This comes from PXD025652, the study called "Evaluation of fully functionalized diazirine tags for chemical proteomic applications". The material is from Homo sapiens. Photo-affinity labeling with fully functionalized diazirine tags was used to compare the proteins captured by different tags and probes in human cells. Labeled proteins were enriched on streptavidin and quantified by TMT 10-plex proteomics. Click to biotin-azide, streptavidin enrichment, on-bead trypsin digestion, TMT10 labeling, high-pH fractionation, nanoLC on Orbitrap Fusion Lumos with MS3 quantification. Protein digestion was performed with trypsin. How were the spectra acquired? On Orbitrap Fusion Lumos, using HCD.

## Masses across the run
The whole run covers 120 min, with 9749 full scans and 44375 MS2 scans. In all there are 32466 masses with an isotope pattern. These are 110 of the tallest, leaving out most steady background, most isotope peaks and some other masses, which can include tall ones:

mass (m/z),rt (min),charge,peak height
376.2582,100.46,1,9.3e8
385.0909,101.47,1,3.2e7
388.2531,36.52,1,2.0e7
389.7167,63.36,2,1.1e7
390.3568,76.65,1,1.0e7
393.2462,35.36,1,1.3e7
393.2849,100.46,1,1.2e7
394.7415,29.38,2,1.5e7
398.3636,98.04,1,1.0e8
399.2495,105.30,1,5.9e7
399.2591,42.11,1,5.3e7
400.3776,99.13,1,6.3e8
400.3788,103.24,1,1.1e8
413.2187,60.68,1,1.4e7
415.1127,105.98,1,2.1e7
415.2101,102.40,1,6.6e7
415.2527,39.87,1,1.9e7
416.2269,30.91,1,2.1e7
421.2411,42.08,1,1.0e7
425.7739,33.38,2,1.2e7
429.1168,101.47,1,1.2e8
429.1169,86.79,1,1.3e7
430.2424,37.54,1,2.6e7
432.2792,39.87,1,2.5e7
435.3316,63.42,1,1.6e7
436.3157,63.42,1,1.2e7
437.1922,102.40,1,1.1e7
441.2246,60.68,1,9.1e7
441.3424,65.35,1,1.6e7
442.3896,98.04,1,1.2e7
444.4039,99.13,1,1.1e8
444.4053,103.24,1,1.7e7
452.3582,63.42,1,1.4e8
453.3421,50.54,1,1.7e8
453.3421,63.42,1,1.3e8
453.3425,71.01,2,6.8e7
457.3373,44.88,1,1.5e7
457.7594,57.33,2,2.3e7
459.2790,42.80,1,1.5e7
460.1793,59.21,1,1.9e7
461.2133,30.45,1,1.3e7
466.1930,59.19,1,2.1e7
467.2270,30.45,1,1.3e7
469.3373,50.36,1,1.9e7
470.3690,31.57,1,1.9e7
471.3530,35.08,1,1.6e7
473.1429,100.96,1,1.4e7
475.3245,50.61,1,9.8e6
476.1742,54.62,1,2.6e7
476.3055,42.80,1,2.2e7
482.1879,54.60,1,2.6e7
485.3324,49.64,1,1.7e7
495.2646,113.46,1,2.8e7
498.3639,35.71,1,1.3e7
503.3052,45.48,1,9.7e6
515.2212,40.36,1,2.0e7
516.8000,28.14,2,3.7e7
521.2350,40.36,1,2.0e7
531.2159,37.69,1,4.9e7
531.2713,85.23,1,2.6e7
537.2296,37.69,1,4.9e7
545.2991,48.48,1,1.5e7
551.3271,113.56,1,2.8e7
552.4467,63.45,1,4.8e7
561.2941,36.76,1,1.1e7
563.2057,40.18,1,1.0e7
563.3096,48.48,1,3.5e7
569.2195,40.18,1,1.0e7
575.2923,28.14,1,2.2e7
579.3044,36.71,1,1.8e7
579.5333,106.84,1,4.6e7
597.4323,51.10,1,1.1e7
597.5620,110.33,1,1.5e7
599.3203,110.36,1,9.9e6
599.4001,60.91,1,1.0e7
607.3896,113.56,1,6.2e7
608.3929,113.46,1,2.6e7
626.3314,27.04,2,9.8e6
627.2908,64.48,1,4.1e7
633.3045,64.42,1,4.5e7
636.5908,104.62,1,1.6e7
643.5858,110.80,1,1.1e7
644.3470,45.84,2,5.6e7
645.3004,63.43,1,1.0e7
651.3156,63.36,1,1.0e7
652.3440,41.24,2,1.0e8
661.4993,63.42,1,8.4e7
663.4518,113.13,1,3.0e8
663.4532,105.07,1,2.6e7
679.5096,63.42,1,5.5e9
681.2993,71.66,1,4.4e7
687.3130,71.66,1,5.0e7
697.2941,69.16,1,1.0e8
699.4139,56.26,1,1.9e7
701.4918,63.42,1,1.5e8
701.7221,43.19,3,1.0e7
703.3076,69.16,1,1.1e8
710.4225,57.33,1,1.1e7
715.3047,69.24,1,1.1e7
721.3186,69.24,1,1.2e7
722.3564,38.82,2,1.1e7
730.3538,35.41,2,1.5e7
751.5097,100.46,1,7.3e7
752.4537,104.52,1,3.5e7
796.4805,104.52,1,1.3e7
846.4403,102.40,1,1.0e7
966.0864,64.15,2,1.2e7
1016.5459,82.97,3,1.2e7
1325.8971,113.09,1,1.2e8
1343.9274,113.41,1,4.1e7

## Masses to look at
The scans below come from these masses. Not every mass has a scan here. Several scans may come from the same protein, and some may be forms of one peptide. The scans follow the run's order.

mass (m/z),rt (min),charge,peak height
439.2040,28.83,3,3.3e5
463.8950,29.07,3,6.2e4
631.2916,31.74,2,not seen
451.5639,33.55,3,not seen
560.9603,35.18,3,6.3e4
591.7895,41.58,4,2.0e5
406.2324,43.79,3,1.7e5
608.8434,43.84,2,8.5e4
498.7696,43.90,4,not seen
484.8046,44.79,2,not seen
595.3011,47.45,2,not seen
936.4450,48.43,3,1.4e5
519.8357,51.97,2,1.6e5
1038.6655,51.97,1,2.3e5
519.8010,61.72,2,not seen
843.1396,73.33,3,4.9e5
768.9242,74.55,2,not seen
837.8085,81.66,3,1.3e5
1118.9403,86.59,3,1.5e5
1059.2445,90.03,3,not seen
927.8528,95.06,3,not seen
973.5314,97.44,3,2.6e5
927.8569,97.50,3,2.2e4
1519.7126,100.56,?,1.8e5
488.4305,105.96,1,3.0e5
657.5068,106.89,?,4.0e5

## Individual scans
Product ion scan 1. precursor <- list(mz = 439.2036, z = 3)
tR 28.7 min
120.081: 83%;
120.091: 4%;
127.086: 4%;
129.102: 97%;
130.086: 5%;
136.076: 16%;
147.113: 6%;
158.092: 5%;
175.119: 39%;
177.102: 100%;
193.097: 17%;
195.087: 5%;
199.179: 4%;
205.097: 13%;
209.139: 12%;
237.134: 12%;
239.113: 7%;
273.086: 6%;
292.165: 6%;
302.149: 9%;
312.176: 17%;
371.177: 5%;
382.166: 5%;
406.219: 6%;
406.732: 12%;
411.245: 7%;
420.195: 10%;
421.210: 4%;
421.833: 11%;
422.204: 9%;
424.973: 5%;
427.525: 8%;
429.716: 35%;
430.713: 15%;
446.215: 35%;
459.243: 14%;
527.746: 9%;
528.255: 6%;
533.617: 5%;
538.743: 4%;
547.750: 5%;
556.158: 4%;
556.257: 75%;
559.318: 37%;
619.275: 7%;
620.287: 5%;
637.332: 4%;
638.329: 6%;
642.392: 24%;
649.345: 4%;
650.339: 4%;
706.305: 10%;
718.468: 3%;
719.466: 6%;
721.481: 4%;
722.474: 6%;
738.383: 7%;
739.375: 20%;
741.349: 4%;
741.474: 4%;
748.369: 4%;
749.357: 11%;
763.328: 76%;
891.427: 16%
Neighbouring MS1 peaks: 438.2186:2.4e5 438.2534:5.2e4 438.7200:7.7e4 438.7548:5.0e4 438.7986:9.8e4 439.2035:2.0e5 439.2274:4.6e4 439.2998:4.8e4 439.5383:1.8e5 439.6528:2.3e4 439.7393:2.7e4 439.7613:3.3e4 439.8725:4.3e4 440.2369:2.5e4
Assignment: GFGYKGSC[Carbamidomethyl]FHR
ID confidence: high
Source protein: Peptidyl-prolyl cis-trans isomerase A (PPIA, P62937)
Fragment annotation:
175.12 → y1
312.18 → y2
459.24 → y3
619.28 → y4
706.31 → y5
763.33 → y6
382.17 → y6²⁺
891.43 → y7
446.22 → y7²⁺
527.75 → y8²⁺
556.26 → y9²⁺
371.18 → y9³⁺
420.20 → y10³⁺
205.10 → b2
158.09 → y1-NH3
547.75 → y9-NH3²⁺
177.10 → a2
292.17 → internal-YK
120.08 → imm F
136.08 → imm Y

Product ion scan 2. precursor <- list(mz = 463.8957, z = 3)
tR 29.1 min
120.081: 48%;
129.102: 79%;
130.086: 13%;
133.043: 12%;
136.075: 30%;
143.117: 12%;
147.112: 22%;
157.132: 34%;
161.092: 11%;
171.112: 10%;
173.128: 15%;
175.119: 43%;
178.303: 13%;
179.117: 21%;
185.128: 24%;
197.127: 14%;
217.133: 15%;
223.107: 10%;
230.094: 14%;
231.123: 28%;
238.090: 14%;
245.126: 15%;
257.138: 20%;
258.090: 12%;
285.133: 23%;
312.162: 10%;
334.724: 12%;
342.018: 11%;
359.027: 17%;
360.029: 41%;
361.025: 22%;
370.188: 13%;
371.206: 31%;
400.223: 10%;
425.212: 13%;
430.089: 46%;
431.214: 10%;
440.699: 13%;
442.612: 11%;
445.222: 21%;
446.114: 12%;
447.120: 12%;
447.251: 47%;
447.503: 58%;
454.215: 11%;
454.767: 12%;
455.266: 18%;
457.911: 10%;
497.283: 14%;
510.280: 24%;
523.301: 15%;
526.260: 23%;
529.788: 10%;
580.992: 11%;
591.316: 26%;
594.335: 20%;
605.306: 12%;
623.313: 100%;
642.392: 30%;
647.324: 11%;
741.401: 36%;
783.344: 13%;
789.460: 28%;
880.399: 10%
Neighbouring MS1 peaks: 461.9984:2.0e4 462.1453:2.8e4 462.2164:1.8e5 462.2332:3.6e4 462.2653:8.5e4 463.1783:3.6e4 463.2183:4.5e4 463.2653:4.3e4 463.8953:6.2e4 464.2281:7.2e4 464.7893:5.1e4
Assignment: KHPFPC[Carbamidomethyl]PTSYR
ID confidence: high
Source protein: NADPH--cytochrome P450 reductase (POR, P16435)
Fragment annotation:
175.12 → y1
425.21 → y3
526.26 → y4
623.31 → y5
312.16 → y5²⁺
783.34 → y6
880.40 → y7
440.70 → y7²⁺
510.28 → b4
605.31 → y5-H2O
120.08 → imm F
133.04 → imm C(cam)
136.08 → imm Y

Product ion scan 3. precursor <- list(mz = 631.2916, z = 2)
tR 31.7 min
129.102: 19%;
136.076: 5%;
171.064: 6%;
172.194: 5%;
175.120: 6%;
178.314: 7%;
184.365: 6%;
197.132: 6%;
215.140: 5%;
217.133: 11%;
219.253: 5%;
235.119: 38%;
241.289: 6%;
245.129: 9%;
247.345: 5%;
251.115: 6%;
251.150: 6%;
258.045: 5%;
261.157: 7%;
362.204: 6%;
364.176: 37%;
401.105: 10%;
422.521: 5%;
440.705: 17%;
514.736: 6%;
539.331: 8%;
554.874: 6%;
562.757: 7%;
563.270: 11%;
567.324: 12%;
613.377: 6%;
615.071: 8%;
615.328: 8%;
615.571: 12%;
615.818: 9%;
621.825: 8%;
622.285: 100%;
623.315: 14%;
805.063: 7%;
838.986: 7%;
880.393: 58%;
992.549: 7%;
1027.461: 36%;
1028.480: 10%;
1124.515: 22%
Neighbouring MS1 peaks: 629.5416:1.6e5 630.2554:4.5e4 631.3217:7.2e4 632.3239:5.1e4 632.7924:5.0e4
Compared with scan 2, this peptide measures about 128.10 Da lighter. Shared peaks include that scan's y1, y5, y7 and y7²⁺.
Assignment: HPFPC[Carbamidomethyl]PTSYR
ID confidence: high
Source protein: NADPH--cytochrome P450 reductase (POR, P16435)
Fragment annotation:
175.12 → y1
623.32 → y5
880.39 → y7
440.71 → y7²⁺
1027.46 → y8
1124.52 → y9
562.76 → y9²⁺
235.12 → b2
364.18 → b3-H2O
622.29 → precursor-H2O²⁺
217.13 → internal-PF-CO
245.13 → internal-PF
136.08 → imm Y

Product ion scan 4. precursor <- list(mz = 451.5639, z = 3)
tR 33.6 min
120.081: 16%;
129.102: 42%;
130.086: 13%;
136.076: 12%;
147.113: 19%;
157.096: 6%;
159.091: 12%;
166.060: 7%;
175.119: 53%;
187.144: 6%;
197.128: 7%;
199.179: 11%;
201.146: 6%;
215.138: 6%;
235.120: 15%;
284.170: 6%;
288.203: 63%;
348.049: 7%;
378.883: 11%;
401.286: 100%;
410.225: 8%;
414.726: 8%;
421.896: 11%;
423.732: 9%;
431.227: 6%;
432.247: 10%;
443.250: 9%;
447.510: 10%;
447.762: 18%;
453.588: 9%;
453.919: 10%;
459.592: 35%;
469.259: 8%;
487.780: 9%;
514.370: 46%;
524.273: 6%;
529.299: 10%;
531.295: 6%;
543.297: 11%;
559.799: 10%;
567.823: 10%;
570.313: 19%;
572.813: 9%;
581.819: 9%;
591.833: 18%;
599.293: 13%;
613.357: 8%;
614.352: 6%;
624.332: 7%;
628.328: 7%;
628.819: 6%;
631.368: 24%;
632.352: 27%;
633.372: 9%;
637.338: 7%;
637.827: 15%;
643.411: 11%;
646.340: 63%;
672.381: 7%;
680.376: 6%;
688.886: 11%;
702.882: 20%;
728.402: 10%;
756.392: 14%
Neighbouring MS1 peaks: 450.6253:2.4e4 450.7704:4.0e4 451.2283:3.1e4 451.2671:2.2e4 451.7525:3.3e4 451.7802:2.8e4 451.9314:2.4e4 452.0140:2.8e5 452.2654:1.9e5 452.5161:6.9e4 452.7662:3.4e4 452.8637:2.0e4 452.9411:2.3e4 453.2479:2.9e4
Assignment: PHAPTIHFNYR
ID confidence: low
Source protein: Oxygen-dependent coproporphyrinogen-III oxidase, mitochondrial (CPOX, P36551), if the peptide is right
Fragment annotation:
175.12 → y1
599.29 → y4
524.27 → y8²⁺
559.80 → y9²⁺
628.33 → y10²⁺
235.12 → b2
120.08 → imm F
136.08 → imm Y

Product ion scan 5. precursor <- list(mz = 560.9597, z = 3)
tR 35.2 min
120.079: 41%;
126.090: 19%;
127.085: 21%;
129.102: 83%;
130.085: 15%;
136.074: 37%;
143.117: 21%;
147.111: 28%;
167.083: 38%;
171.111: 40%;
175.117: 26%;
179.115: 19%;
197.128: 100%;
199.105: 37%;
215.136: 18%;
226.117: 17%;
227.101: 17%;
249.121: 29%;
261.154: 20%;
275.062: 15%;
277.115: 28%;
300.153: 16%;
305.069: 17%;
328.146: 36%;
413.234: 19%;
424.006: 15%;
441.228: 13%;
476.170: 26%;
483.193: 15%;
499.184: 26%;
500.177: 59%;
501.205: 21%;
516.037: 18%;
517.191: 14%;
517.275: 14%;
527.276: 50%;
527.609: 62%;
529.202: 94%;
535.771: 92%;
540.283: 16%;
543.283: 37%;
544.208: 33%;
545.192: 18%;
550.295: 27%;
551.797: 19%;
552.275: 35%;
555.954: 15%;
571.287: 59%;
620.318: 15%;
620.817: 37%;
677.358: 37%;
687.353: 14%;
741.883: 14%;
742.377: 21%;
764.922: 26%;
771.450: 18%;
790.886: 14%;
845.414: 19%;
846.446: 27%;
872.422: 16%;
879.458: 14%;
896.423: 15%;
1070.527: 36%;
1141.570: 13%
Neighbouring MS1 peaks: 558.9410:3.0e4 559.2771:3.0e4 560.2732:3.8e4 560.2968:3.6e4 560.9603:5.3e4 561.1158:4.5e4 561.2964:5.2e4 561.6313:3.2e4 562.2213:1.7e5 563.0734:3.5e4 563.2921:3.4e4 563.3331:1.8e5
Assignment: TPEIVAPQSAHAAFNK
ID confidence: high
Source protein: Sphingosine-1-phosphate lyase 1 (SGPL1, O95470)
Fragment annotation:
147.11 → y1
261.15 → y2
550.30 → y5
687.35 → y6
845.41 → y8
1070.53 → y10
535.77 → y10²⁺
1141.57 → y11
571.29 → y11²⁺
620.82 → y12²⁺
677.36 → y13²⁺
741.88 → y14²⁺
527.28 → y15³⁺
199.11 → b2
328.15 → b3
441.23 → b4
129.10 → y1-H2O
130.09 → y1-NH3
171.11 → a2
300.15 → a3
413.23 → a4
120.08 → imm F
527.61 → y15³⁺ M+1

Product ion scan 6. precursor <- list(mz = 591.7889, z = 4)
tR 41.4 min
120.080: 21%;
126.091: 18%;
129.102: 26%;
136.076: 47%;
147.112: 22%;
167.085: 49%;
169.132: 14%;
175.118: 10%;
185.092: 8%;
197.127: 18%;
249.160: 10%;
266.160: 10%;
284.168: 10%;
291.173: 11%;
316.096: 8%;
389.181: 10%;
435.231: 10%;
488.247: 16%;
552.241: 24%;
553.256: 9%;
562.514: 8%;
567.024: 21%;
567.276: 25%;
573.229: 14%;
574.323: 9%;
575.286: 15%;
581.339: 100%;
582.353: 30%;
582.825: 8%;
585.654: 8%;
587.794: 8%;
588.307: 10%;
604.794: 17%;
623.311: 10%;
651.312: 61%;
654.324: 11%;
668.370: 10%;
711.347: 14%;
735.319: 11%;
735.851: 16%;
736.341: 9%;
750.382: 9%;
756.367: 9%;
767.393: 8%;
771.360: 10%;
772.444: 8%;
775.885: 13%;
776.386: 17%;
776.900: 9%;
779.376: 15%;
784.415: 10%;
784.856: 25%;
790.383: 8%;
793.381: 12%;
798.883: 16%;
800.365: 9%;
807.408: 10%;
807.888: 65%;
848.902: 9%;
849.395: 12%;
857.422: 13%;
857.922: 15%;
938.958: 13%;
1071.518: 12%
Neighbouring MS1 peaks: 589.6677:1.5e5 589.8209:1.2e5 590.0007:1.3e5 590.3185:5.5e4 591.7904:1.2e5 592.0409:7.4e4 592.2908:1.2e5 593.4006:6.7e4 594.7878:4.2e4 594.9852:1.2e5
Assignment: VPSGFYVGSYVHGAM[Oxidation]QSPSLHK
ID confidence: high
Source protein: Elongation factor Ts, mitochondrial (TSFM, P43897)
Fragment annotation:
147.11 → y1
284.17 → y2
581.34 → y5
291.17 → y5²⁺
668.37 → y6
1071.52 → y10
604.79 → y11²⁺
654.32 → y12²⁺
735.85 → y13²⁺
779.38 → y14²⁺
807.89 → y15²⁺
857.42 → y16²⁺
938.96 → y17²⁺
567.02 → y21⁴⁺
197.13 → b2
488.25 → b5
651.31 → b6
750.38 → b7
807.41 → b8
711.35 → b14²⁺
784.86 → b15²⁺
848.90 → b16²⁺
129.10 → y1-H2O
266.16 → y2-H2O
775.89 → y15-CH4SO²⁺
798.88 → y15-H2O²⁺
169.13 → a2
185.09 → internal-PS
389.18 → internal-PSGF
435.23 → internal-PSLH
552.24 → internal-PSGFY
120.08 → imm F
136.08 → imm Y
567.28 → y21⁴⁺ M+1
776.39 → y15-CH4SO²⁺ M+1
857.92 → y16²⁺ M+1

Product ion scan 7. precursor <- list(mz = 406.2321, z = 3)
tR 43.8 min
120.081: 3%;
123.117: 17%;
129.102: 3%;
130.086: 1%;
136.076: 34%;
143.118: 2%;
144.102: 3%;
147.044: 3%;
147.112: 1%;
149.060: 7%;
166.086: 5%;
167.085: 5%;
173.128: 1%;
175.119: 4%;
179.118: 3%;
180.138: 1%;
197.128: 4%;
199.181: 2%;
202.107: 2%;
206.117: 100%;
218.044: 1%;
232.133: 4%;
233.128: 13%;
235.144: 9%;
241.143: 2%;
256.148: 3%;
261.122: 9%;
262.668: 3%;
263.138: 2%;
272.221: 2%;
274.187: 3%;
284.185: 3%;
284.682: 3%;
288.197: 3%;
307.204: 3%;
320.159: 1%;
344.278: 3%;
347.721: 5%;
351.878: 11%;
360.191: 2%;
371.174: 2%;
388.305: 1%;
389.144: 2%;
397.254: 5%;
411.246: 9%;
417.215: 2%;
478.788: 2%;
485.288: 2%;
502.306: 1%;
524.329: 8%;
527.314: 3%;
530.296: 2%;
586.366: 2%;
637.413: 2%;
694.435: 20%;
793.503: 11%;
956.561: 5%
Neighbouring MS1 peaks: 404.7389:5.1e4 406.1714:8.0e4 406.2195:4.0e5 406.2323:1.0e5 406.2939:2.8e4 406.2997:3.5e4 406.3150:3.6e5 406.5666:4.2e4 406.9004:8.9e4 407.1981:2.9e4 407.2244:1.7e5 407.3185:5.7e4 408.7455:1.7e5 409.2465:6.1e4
Assignment: YPYVGILHVR
ID confidence: high
Source protein: LEM domain-containing protein 2 (LEMD2, Q8NC56)
Fragment annotation:
175.12 → y1
274.19 → y2
411.25 → y3
524.33 → y4
262.67 → y4²⁺
637.41 → y5
694.44 → y6
347.72 → y6²⁺
793.50 → y7
397.25 → y7²⁺
956.56 → y8
478.79 → y8²⁺
527.31 → y9²⁺
351.88 → y9³⁺
261.12 → b2
233.13 → a2
320.16 → internal-YVG
360.19 → internal-PYV
417.22 → internal-PYVG
530.30 → internal-PYVGI
136.08 → imm Y

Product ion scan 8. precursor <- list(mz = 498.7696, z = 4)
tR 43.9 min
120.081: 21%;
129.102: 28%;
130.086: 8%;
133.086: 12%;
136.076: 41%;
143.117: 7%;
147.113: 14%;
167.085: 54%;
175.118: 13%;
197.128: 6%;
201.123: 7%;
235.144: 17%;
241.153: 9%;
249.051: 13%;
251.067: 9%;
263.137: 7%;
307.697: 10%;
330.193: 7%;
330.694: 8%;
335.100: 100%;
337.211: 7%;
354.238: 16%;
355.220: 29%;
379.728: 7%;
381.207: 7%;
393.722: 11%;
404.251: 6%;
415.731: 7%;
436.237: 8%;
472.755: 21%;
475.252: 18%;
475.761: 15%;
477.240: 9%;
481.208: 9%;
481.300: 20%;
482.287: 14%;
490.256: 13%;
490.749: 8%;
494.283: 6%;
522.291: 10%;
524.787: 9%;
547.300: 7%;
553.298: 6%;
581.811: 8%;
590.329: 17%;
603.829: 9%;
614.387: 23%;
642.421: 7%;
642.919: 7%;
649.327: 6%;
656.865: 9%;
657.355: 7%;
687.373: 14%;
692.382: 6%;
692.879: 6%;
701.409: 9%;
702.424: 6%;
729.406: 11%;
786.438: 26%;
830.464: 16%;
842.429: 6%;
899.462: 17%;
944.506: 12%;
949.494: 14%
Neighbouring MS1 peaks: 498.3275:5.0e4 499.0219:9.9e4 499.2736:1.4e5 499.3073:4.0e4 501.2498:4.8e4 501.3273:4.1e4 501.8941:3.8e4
Assignment: HRVFFVYVGGESPLKEK
ID confidence: high
Source protein: Protein disulfide-isomerase TMX3 (TMX3, Q96JJ7)
Fragment annotation:
147.11 → y1
404.25 → y3
614.39 → y5
307.70 → y5²⁺
701.41 → y6
830.46 → y7
415.73 → y7²⁺
944.51 → y9
472.76 → y9²⁺
522.29 → y10²⁺
603.83 → y11²⁺
687.37 → b5
786.44 → b6
393.72 → b6²⁺
949.49 → b7
475.25 → b7²⁺
524.79 → b8²⁺
553.30 → b9²⁺
581.81 → b10²⁺
129.10 → y1-H2O
130.09 → y1-NH3
120.08 → imm F
136.08 → imm Y

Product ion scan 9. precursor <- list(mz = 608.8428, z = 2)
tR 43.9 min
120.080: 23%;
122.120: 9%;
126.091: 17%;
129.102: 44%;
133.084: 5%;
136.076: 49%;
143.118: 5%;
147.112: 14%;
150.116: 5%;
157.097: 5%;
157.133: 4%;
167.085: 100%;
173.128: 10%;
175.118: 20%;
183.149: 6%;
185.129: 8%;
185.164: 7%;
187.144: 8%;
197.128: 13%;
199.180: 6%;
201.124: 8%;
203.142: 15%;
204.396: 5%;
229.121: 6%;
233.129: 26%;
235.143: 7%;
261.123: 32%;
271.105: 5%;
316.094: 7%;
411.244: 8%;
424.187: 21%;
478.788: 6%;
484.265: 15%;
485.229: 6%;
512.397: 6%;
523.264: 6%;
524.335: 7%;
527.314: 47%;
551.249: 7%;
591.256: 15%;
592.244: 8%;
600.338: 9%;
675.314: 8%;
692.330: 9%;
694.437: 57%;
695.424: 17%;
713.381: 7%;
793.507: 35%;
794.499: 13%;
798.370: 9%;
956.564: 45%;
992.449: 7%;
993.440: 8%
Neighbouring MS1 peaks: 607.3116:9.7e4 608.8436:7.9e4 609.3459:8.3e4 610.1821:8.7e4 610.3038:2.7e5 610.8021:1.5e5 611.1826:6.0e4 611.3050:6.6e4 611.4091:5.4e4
The same neutral mass as scan 7, in a different charge state and at about the same time. The peaks in common include that scan's y1, y3, y4, y6, y7, y8, y8²⁺ and y9²⁺.
Assignment: YPYVGILHVR
ID confidence: high
Source protein: LEM domain-containing protein 2 (LEMD2, Q8NC56)
Fragment annotation:
175.12 → y1
411.24 → y3
524.34 → y4
694.44 → y6
793.51 → y7
956.56 → y8
478.79 → y8²⁺
527.31 → y9²⁺
261.12 → b2
424.19 → b3
523.26 → b4
233.13 → a2
600.34 → precursor-NH3²⁺
129.10 → internal-VG-CO
157.10 → internal-VG
136.08 → imm Y

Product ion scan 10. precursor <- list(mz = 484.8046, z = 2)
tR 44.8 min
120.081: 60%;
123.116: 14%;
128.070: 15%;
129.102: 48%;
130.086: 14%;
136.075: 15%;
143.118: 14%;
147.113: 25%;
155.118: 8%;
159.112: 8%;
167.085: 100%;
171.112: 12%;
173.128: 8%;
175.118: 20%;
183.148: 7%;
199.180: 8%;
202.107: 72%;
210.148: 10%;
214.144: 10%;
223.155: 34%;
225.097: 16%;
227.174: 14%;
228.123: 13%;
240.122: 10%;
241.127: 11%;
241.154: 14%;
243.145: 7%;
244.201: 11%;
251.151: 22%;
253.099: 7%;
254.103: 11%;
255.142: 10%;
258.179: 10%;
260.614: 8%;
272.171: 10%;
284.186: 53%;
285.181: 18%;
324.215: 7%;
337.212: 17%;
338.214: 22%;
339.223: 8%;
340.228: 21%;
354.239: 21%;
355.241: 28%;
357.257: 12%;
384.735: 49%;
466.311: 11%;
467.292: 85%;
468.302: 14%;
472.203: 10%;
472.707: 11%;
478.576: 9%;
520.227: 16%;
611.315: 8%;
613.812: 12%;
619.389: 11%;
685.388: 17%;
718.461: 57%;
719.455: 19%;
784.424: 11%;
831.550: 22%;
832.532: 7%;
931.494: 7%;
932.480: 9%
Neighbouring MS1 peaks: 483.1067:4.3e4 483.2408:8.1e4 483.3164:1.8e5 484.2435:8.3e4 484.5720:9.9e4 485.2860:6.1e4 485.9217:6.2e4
Assignment: HIVIFALR
ID confidence: fairly high
Source protein: Histone-lysine N-methyltransferase 2B (KMT2B, Q9UMN6)
Fragment annotation:
175.12 → y1
619.39 → y5
718.46 → y6
831.55 → y7
251.15 → b2
223.16 → a2
120.08 → imm F

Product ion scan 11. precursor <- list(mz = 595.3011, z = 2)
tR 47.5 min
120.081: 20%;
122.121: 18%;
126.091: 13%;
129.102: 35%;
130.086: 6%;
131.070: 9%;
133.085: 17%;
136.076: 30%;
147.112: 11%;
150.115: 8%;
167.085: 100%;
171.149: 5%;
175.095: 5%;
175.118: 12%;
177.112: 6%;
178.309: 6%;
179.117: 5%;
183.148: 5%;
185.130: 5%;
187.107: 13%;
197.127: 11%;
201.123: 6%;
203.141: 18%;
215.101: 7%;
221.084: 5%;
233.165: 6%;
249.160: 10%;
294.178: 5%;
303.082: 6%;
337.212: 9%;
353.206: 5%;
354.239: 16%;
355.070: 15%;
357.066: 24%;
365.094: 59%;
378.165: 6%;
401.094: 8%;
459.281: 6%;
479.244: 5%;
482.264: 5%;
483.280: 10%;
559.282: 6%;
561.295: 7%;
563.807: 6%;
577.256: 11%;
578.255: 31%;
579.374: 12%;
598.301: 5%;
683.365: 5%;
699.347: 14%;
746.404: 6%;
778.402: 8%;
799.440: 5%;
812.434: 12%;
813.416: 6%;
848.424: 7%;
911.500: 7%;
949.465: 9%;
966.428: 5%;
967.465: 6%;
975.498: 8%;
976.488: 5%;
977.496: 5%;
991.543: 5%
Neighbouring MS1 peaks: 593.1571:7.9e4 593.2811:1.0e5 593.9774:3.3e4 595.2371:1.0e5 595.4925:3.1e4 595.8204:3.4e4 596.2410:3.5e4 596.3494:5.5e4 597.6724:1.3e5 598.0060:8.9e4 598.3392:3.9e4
Assignment: DVYLTYM[Oxidation]LR
ID confidence: fairly high
Source protein: TraB domain-containing protein (TRABD, Q9H4I3)
Fragment annotation:
175.12 → y1
598.30 → y4
699.35 → y5
812.43 → y6
975.50 → y7
215.10 → b2
378.17 → b3
911.50 → y7-CH4SO
479.24 → y7-H2O²⁺
187.11 → a2
136.08 → imm Y

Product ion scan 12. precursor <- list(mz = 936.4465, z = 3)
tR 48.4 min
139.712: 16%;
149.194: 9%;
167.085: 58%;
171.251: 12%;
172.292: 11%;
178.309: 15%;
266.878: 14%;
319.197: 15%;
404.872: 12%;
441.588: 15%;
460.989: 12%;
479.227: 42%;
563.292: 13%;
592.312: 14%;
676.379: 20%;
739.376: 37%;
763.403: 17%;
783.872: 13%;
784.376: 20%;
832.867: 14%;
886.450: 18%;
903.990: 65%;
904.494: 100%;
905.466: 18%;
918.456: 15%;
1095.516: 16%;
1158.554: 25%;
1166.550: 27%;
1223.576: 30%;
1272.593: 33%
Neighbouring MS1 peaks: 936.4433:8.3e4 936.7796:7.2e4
Assignment: HTGPGILSM[Oxidation]ANAGPNTNGSQFFIC[Carbamidomethyl]TAK
ID confidence: high
Source protein: Peptidyl-prolyl cis-trans isomerase A (PPIA, P62937)
Fragment annotation:
319.20 → y3
479.23 → y4
592.31 → y5
739.38 → y6
886.45 → y7
1158.55 → y10
1272.59 → y11
563.29 → b6
676.38 → b7
763.40 → b8
1095.52 → b11
1166.55 → b12
1223.58 → b13
783.87 → y14-H2O²⁺
784.38 → y14-NH3²⁺

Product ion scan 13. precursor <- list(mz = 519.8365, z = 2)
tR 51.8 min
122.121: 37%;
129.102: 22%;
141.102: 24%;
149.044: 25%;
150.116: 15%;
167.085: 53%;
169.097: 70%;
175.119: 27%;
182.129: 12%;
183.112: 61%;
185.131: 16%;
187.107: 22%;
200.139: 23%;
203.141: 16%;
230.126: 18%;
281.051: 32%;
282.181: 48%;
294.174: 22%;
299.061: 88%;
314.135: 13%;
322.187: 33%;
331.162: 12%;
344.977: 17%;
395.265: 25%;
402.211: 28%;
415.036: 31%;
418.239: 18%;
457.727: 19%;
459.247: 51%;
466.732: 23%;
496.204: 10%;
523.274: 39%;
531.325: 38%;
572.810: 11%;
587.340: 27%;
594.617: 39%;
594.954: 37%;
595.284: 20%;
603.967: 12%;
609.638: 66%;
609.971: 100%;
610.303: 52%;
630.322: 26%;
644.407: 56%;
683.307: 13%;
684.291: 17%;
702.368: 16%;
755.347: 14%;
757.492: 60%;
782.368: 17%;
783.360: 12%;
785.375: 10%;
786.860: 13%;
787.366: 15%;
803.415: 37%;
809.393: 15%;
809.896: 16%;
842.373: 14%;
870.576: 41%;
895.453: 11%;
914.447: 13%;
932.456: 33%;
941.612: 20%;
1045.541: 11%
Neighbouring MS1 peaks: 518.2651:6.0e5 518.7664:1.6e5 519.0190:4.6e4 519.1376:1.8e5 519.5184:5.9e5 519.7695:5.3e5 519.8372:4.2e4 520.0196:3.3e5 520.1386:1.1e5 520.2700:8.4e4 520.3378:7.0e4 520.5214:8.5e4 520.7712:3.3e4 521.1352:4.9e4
Assignment: LPALLALTAR
ID confidence: fairly high
Source protein: Voltage-gated inwardly rectifying potassium channel KCNH2 (KCNH2, Q12809)
Fragment annotation:
175.12 → y1
531.33 → y5
644.41 → y6
757.49 → y7
282.18 → b3
395.27 → b4

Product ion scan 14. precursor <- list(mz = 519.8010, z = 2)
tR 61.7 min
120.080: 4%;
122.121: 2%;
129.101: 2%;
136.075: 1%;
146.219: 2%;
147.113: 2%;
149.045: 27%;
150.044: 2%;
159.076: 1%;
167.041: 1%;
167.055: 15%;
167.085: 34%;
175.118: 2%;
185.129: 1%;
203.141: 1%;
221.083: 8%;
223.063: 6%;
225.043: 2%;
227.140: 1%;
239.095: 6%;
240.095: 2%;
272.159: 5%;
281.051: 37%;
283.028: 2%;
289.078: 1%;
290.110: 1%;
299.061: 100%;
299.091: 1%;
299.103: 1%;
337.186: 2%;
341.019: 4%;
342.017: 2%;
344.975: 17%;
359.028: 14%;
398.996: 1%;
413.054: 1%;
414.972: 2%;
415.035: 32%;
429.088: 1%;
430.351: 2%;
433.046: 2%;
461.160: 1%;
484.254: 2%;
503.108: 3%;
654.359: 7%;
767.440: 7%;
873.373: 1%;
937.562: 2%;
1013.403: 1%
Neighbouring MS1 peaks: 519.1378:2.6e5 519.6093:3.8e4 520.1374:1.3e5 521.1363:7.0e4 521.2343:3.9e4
Assignment: TGLLGIFW[Trp->Kynurenin]K
ID confidence: low
Source protein: Protein kish-A (TMEM167A, Q8TBQ9), if the peptide is right
Fragment annotation:
147.11 → y1
337.19 → y2
484.25 → y3
654.36 → y5
767.44 → y6
159.08 → b2
272.16 → b3
129.10 → y1-H2O
120.08 → imm F

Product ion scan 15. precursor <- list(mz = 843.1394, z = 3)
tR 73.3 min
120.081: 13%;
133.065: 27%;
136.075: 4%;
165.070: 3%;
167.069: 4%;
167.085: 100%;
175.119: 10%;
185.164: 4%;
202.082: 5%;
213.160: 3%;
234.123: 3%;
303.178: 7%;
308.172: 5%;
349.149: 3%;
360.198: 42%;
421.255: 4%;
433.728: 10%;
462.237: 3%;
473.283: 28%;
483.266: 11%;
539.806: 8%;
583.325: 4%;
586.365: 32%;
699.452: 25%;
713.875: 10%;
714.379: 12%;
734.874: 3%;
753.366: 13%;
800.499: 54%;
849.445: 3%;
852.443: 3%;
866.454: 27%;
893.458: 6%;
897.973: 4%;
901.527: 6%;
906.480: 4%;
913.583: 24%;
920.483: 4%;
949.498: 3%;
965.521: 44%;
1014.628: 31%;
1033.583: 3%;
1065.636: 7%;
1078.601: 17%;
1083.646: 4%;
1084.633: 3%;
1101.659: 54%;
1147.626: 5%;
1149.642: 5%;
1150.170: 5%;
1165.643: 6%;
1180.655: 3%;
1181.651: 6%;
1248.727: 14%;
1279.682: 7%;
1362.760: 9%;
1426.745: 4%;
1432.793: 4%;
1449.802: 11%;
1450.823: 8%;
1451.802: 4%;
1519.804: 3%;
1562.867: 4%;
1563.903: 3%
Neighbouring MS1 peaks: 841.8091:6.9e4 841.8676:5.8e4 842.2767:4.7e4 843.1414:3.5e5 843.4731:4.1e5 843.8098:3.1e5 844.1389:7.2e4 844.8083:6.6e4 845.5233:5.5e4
Assignment: GLHLNM[Oxidation]ALVLSNFSTLTLLLGQR
ID confidence: high
Source protein: Epoxide hydrolase 1 (EPHX1, P07099)
Fragment annotation:
175.12 → y1
303.18 → y2
360.20 → y3
473.28 → y4
586.37 → y5
699.45 → y6
800.50 → y7
913.58 → y8
1014.63 → y9
1101.66 → y10
1248.73 → y11
1362.76 → y12
1449.80 → y13
1562.87 → y14
308.17 → b3
421.26 → b4
753.37 → b7
866.45 → b8
433.73 → b8²⁺
965.52 → b9
483.27 → b9²⁺
1078.60 → b10
539.81 → b10²⁺
1165.64 → b11
583.33 → b11²⁺
1279.68 → b12
1426.75 → b13
713.88 → b13²⁺
1083.65 → y10-H2O
1084.63 → y10-NH3
1432.79 → y13-NH3
901.53 → b9-CH4SO
1147.63 → b11-H2O
906.48 → b17-NH3²⁺
185.16 → internal-LV-CO
202.08 → internal-SN
213.16 → internal-LV
349.15 → internal-SNF
462.24 → internal-LSNF
120.08 → imm F
714.38 → b13²⁺ M+1

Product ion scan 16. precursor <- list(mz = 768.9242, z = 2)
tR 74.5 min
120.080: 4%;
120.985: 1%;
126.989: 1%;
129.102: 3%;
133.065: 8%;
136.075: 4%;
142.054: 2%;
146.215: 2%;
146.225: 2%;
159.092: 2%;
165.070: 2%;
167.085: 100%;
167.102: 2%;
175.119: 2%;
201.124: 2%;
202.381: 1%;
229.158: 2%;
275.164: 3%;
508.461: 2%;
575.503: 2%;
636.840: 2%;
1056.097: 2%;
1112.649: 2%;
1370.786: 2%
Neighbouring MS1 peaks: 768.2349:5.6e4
Assignment: not identified

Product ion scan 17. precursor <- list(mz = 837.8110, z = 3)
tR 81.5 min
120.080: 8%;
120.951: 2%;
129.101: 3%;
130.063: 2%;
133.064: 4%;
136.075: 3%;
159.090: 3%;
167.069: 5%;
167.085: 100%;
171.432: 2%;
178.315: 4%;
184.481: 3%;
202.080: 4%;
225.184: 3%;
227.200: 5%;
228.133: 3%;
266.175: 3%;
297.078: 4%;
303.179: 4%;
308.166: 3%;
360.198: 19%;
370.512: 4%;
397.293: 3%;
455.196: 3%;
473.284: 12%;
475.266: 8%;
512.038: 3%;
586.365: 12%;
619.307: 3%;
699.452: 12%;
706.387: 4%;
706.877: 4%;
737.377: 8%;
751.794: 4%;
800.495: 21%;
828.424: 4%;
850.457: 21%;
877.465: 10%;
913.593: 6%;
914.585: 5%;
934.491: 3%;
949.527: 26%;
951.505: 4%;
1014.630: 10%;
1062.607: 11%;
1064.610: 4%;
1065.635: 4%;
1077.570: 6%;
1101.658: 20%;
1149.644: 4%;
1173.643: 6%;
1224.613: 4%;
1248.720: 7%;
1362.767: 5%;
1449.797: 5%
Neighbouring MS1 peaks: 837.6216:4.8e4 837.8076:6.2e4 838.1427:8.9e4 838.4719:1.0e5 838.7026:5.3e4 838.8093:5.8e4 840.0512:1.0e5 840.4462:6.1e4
Compared with scan 15, the neutral mass is about 15.99 Da lighter. The peaks in common include that scan's y6, y7, y8, y9, y10, y11, y12 and y13. Moved by the same mass, divided by the ion's charge: that scan's b7 to 737.38, b8 to 850.46, b9 to 949.53, b9²⁺ to 475.27, b10 to 1062.61.
Assignment: GLHLNMALVLSNFSTLTLLLGQR
ID confidence: high
Source protein: Epoxide hydrolase 1 (EPHX1, P07099)
Fragment annotation:
303.18 → y2
360.20 → y3
473.28 → y4
586.37 → y5
699.45 → y6
800.50 → y7
913.59 → y8
1014.63 → y9
1101.66 → y10
1248.72 → y11
1362.77 → y12
1449.80 → y13
308.17 → b3
737.38 → b7
850.46 → b8
949.53 → b9
475.27 → b9²⁺
1062.61 → b10
1149.64 → b11
202.08 → internal-SN
228.13 → internal-LN
120.08 → imm F

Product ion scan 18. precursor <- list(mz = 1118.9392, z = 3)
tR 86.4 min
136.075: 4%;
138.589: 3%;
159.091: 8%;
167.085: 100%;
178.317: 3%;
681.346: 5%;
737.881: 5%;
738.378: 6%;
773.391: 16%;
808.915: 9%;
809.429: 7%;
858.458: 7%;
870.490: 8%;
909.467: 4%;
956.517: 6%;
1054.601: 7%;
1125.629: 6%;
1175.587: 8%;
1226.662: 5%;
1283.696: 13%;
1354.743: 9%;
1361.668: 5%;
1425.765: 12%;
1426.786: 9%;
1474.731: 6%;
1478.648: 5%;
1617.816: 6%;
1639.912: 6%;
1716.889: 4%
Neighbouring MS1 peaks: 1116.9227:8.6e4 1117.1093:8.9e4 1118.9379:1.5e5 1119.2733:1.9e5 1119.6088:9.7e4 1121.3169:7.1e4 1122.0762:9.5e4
Assignment: [Acetyl]-SLTSSSSVRVEWIAAVTIAAGTAAIGYLAYKR
ID confidence: fairly high
Source protein: CDGSH iron-sulfur domain-containing protein 1 (CISD1, Q9NZ45)
Fragment annotation:
870.49 → y7
1054.60 → y9
1125.63 → y10
1283.70 → y12
1354.74 → y13
1425.77 → y14
1639.91 → y16
1175.59 → b11
1361.67 → b12
681.35 → b12²⁺
1474.73 → b13
737.88 → b13²⁺
773.39 → b14²⁺
808.92 → b15²⁺
858.46 → b16²⁺
956.52 → b18-H2O²⁺
136.08 → imm Y
159.09 → imm W
738.38 → b13²⁺ M+1

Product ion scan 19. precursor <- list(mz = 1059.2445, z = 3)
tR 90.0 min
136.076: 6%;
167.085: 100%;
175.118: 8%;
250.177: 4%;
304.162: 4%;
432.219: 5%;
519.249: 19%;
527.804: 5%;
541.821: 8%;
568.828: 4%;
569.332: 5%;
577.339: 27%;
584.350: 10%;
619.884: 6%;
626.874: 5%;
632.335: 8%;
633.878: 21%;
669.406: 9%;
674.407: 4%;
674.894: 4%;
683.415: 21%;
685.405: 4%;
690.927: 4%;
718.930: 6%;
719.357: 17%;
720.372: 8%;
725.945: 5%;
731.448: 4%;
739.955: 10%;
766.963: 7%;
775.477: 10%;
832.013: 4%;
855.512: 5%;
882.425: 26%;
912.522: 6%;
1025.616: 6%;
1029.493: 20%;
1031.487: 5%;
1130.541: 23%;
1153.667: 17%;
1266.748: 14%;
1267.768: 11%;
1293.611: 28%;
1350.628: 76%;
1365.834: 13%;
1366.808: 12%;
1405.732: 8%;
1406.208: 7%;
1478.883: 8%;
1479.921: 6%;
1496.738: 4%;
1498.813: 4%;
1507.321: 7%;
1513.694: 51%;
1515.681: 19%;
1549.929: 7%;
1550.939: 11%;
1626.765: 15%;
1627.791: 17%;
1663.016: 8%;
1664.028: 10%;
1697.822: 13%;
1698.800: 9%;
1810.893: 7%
Assignment: TRNIVTGLGIGALVLAIYGYTFYSISQER
ID confidence: high
Source protein: Cytochrome c oxidase assembly factor 3 homolog, mitochondrial (COA3, Q9Y2R0)
Fragment annotation:
175.12 → y1
304.16 → y2
432.22 → y3
519.25 → y4
632.34 → y5
719.36 → y6
882.43 → y7
1029.49 → y8
1130.54 → y9
1293.61 → y10
1350.63 → y11
1513.69 → y12
1626.77 → y13
1697.82 → y14
1810.89 → y15
584.35 → b5
685.41 → b6
855.51 → b8
912.52 → b9
1025.62 → b10
541.82 → b11²⁺
1153.67 → b12
577.34 → b12²⁺
1266.75 → b13
633.88 → b13²⁺
1365.83 → b14
683.42 → b14²⁺
1478.88 → b15
739.96 → b15²⁺
1549.93 → b16
775.48 → b16²⁺
1663.02 → b17
832.01 → b17²⁺
568.83 → b12-NH3²⁺
674.41 → b14-H2O²⁺
674.89 → b14-NH3²⁺
731.45 → b15-NH3²⁺
766.96 → b16-NH3²⁺
136.08 → imm Y
1550.94 → b16 M+1
1664.03 → b17 M+1

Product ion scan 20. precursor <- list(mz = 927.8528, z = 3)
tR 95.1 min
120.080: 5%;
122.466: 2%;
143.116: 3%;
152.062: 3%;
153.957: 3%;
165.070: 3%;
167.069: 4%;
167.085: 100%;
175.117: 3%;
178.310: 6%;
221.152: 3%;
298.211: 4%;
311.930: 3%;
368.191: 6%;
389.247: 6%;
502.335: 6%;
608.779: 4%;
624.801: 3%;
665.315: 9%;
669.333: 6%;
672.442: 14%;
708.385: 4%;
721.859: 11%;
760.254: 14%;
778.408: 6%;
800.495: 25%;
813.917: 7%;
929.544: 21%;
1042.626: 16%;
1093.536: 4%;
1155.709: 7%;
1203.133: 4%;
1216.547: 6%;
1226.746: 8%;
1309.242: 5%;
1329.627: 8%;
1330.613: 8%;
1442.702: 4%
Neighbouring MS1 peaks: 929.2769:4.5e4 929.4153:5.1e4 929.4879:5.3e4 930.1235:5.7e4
Assignment: NGPVAMVGSAAM[Oxidation]GGILLALIEGAGILLTR
ID confidence: fairly high
Alternative assignments: NGPVAM[Oxidation]VGSAAMGGILLALIEGAGILLTR (very low)
Positional isomers that this scan does not fully resolve.
Source protein: Mitochondrial import inner membrane translocase subunit Tim17-A (TIMM17A, Q99595)
Fragment annotation for the first candidate:
175.12 → y1
389.25 → y3
502.34 → y4
672.44 → y6
800.50 → y8
929.54 → y9
1042.63 → y10
1155.71 → y11
1226.75 → y12
368.19 → b4
669.33 → b7
1216.55 → b14
1329.63 → b15
1442.70 → b16
298.21 → internal-LLA

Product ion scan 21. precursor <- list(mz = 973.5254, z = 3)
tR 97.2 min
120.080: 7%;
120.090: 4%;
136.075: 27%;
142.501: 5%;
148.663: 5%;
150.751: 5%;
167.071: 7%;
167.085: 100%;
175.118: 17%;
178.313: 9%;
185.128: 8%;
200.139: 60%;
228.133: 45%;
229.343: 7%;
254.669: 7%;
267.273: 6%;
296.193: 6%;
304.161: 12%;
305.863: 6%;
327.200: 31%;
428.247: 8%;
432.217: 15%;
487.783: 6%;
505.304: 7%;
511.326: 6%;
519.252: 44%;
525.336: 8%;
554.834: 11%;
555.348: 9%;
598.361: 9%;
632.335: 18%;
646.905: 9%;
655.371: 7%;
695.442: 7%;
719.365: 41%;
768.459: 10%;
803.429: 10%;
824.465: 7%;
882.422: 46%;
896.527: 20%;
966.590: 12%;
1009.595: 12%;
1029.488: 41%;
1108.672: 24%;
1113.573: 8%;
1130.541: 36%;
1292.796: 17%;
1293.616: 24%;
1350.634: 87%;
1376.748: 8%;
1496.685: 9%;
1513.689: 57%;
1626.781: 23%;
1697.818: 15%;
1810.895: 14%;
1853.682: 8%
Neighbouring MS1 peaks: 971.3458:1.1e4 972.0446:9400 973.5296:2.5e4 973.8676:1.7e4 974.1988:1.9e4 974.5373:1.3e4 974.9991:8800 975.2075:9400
Against scan 19, the neutral mass is about 257.16 Da lighter. Recurring here: scan 19's y8, y9, y10, y11, y12, y13, y14 and y15. Moved by the same mass: that scan's b5 to 327.20 (b3 here), b6 to 428.25 (b4 here), b8 to 598.36 (b6 here), b9 to 655.37 (b7 here), b10 to 768.46 (b8 here).
Assignment: NIVTGLGIGALVLAIYGYTFYSISQER
ID confidence: high
Source protein: Cytochrome c oxidase assembly factor 3 homolog, mitochondrial (COA3, Q9Y2R0)
Fragment annotation:
175.12 → y1
304.16 → y2
432.22 → y3
519.25 → y4
632.34 → y5
719.37 → y6
882.42 → y7
1029.49 → y8
1130.54 → y9
1293.62 → y10
1350.63 → y11
1513.69 → y12
1626.78 → y13
1697.82 → y14
1810.90 → y15
228.13 → b2
327.20 → b3
428.25 → b4
598.36 → b6
655.37 → b7
768.46 → b8
896.53 → b10
1009.60 → b11
1108.67 → b12
1292.80 → b14
1496.69 → y12-NH3
200.14 → a2
185.13 → internal-AL
120.08 → imm F
136.08 → imm Y

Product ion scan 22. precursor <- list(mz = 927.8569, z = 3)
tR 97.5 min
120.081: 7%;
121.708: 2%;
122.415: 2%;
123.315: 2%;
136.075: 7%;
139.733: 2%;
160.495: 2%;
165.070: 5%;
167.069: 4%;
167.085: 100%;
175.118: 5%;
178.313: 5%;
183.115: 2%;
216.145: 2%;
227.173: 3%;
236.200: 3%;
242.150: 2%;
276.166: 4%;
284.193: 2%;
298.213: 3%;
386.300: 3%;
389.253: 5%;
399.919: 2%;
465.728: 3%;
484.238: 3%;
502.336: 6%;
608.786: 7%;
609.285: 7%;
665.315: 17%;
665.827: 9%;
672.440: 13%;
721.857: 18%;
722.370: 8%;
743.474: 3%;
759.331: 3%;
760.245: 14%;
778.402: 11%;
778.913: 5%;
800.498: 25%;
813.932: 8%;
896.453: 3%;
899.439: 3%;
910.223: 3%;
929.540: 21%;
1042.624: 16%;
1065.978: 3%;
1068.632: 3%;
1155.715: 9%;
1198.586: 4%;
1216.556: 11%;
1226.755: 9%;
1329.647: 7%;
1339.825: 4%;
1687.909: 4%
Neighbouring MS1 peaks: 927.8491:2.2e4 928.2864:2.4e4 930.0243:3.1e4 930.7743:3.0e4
The same precursor as scan 20, but 2 min later. A modification may sit on another residue here, which would move the fragments between the two sites. Shared peaks include that scan's y3, y4, y6, y8, y9, y10, y11 and y12.
Assignment: NGPVAM[Oxidation]VGSAAMGGILLALIEGAGILLTR
ID confidence: low
Alternative assignments: NGPVAMVGSAAM[Oxidation]GGILLALIEGAGILLTR (low)
Positional isomers that this scan does not fully resolve.
Source protein: Mitochondrial import inner membrane translocase subunit Tim17-A (TIMM17A, Q99595)
Fragment annotation for the first candidate:
175.12 → y1
276.17 → y2
389.25 → y3
502.34 → y4
672.44 → y6
743.47 → y7
800.50 → y8
929.54 → y9
1042.62 → y10
1155.72 → y11
1226.76 → y12
1339.83 → y13
1216.56 → b14
1329.65 → b15
242.15 → internal-AGI
298.21 → internal-LLA

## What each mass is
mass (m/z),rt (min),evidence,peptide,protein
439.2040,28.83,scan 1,GFGYKGSC[Carbamidomethyl]FHR,PPIA
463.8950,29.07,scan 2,KHPFPC[Carbamidomethyl]PTSYR,POR
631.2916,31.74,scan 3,HPFPC[Carbamidomethyl]PTSYR,POR
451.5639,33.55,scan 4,PHAPTIHFNYR (only a guess),"CPOX, if the peptide is right"
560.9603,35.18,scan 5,TPEIVAPQSAHAAFNK,SGPL1
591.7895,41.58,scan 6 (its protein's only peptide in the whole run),VPSGFYVGSYVHGAM[Oxidation]QSPSLHK,TSFM (rests on one peptide)
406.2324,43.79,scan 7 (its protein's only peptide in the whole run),YPYVGILHVR,LEMD2 (rests on one peptide)
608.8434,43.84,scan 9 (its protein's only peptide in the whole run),YPYVGILHVR,LEMD2 (rests on one peptide)
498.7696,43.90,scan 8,HRVFFVYVGGESPLKEK,TMX3
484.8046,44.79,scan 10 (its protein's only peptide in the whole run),HIVIFALR,KMT2B (rests on one peptide)
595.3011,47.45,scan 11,DVYLTYM[Oxidation]LR,TRABD
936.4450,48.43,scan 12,HTGPGILSM[Oxidation]ANAGPNTNGSQFFIC[Carbamidomethyl]TAK,PPIA
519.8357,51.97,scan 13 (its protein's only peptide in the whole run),LPALLALTAR,KCNH2 (rests on one peptide)
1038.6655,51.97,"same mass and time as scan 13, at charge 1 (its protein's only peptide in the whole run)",LPALLALTAR,KCNH2 (rests on one peptide)
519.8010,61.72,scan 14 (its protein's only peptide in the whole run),TGLLGIFW[Trp->Kynurenin]K (only a guess),"TMEM167A, if the peptide is right (rests on one peptide)"
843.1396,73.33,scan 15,GLHLNM[Oxidation]ALVLSNFSTLTLLLGQR,EPHX1
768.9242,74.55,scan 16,unassigned,-
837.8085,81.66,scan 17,GLHLNMALVLSNFSTLTLLLGQR,EPHX1
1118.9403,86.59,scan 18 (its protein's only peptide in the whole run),[Acetyl]-SLTSSSSVRVEWIAAVTIAAGTAAIGYLAYKR,CISD1 (rests on one peptide)
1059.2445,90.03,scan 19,TRNIVTGLGIGALVLAIYGYTFYSISQER,COA3
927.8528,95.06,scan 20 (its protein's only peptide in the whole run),NGPVAMVGSAAM[Oxidation]GGILLALIEGAGILLTR (site uncertain),TIMM17A (rests on one peptide)
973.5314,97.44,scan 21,NIVTGLGIGALVLAIYGYTFYSISQER,COA3
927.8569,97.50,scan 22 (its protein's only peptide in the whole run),NGPVAM[Oxidation]VGSAAMGGILLALIEGAGILLTR (site uncertain),TIMM17A (rests on one peptide)
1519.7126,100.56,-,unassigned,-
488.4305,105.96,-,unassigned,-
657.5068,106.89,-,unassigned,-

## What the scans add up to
- Scans 1 and 12: 2 peptides of Peptidyl-prolyl cis-trans isomerase A (PPIA, P62937). These scans cover residues 45-55 and 92-118 of its 165 residues.
- Scans 2 and 3: 2 peptides of NADPH--cytochrome P450 reductase (POR, P16435). These scans cover residues 358-368 of its 677 residues.
- Scans 19 and 21: 2 peptides of Cytochrome c oxidase assembly factor 3 homolog, mitochondrial (COA3, Q9Y2R0). These scans cover residues 55-83 of its 106 residues.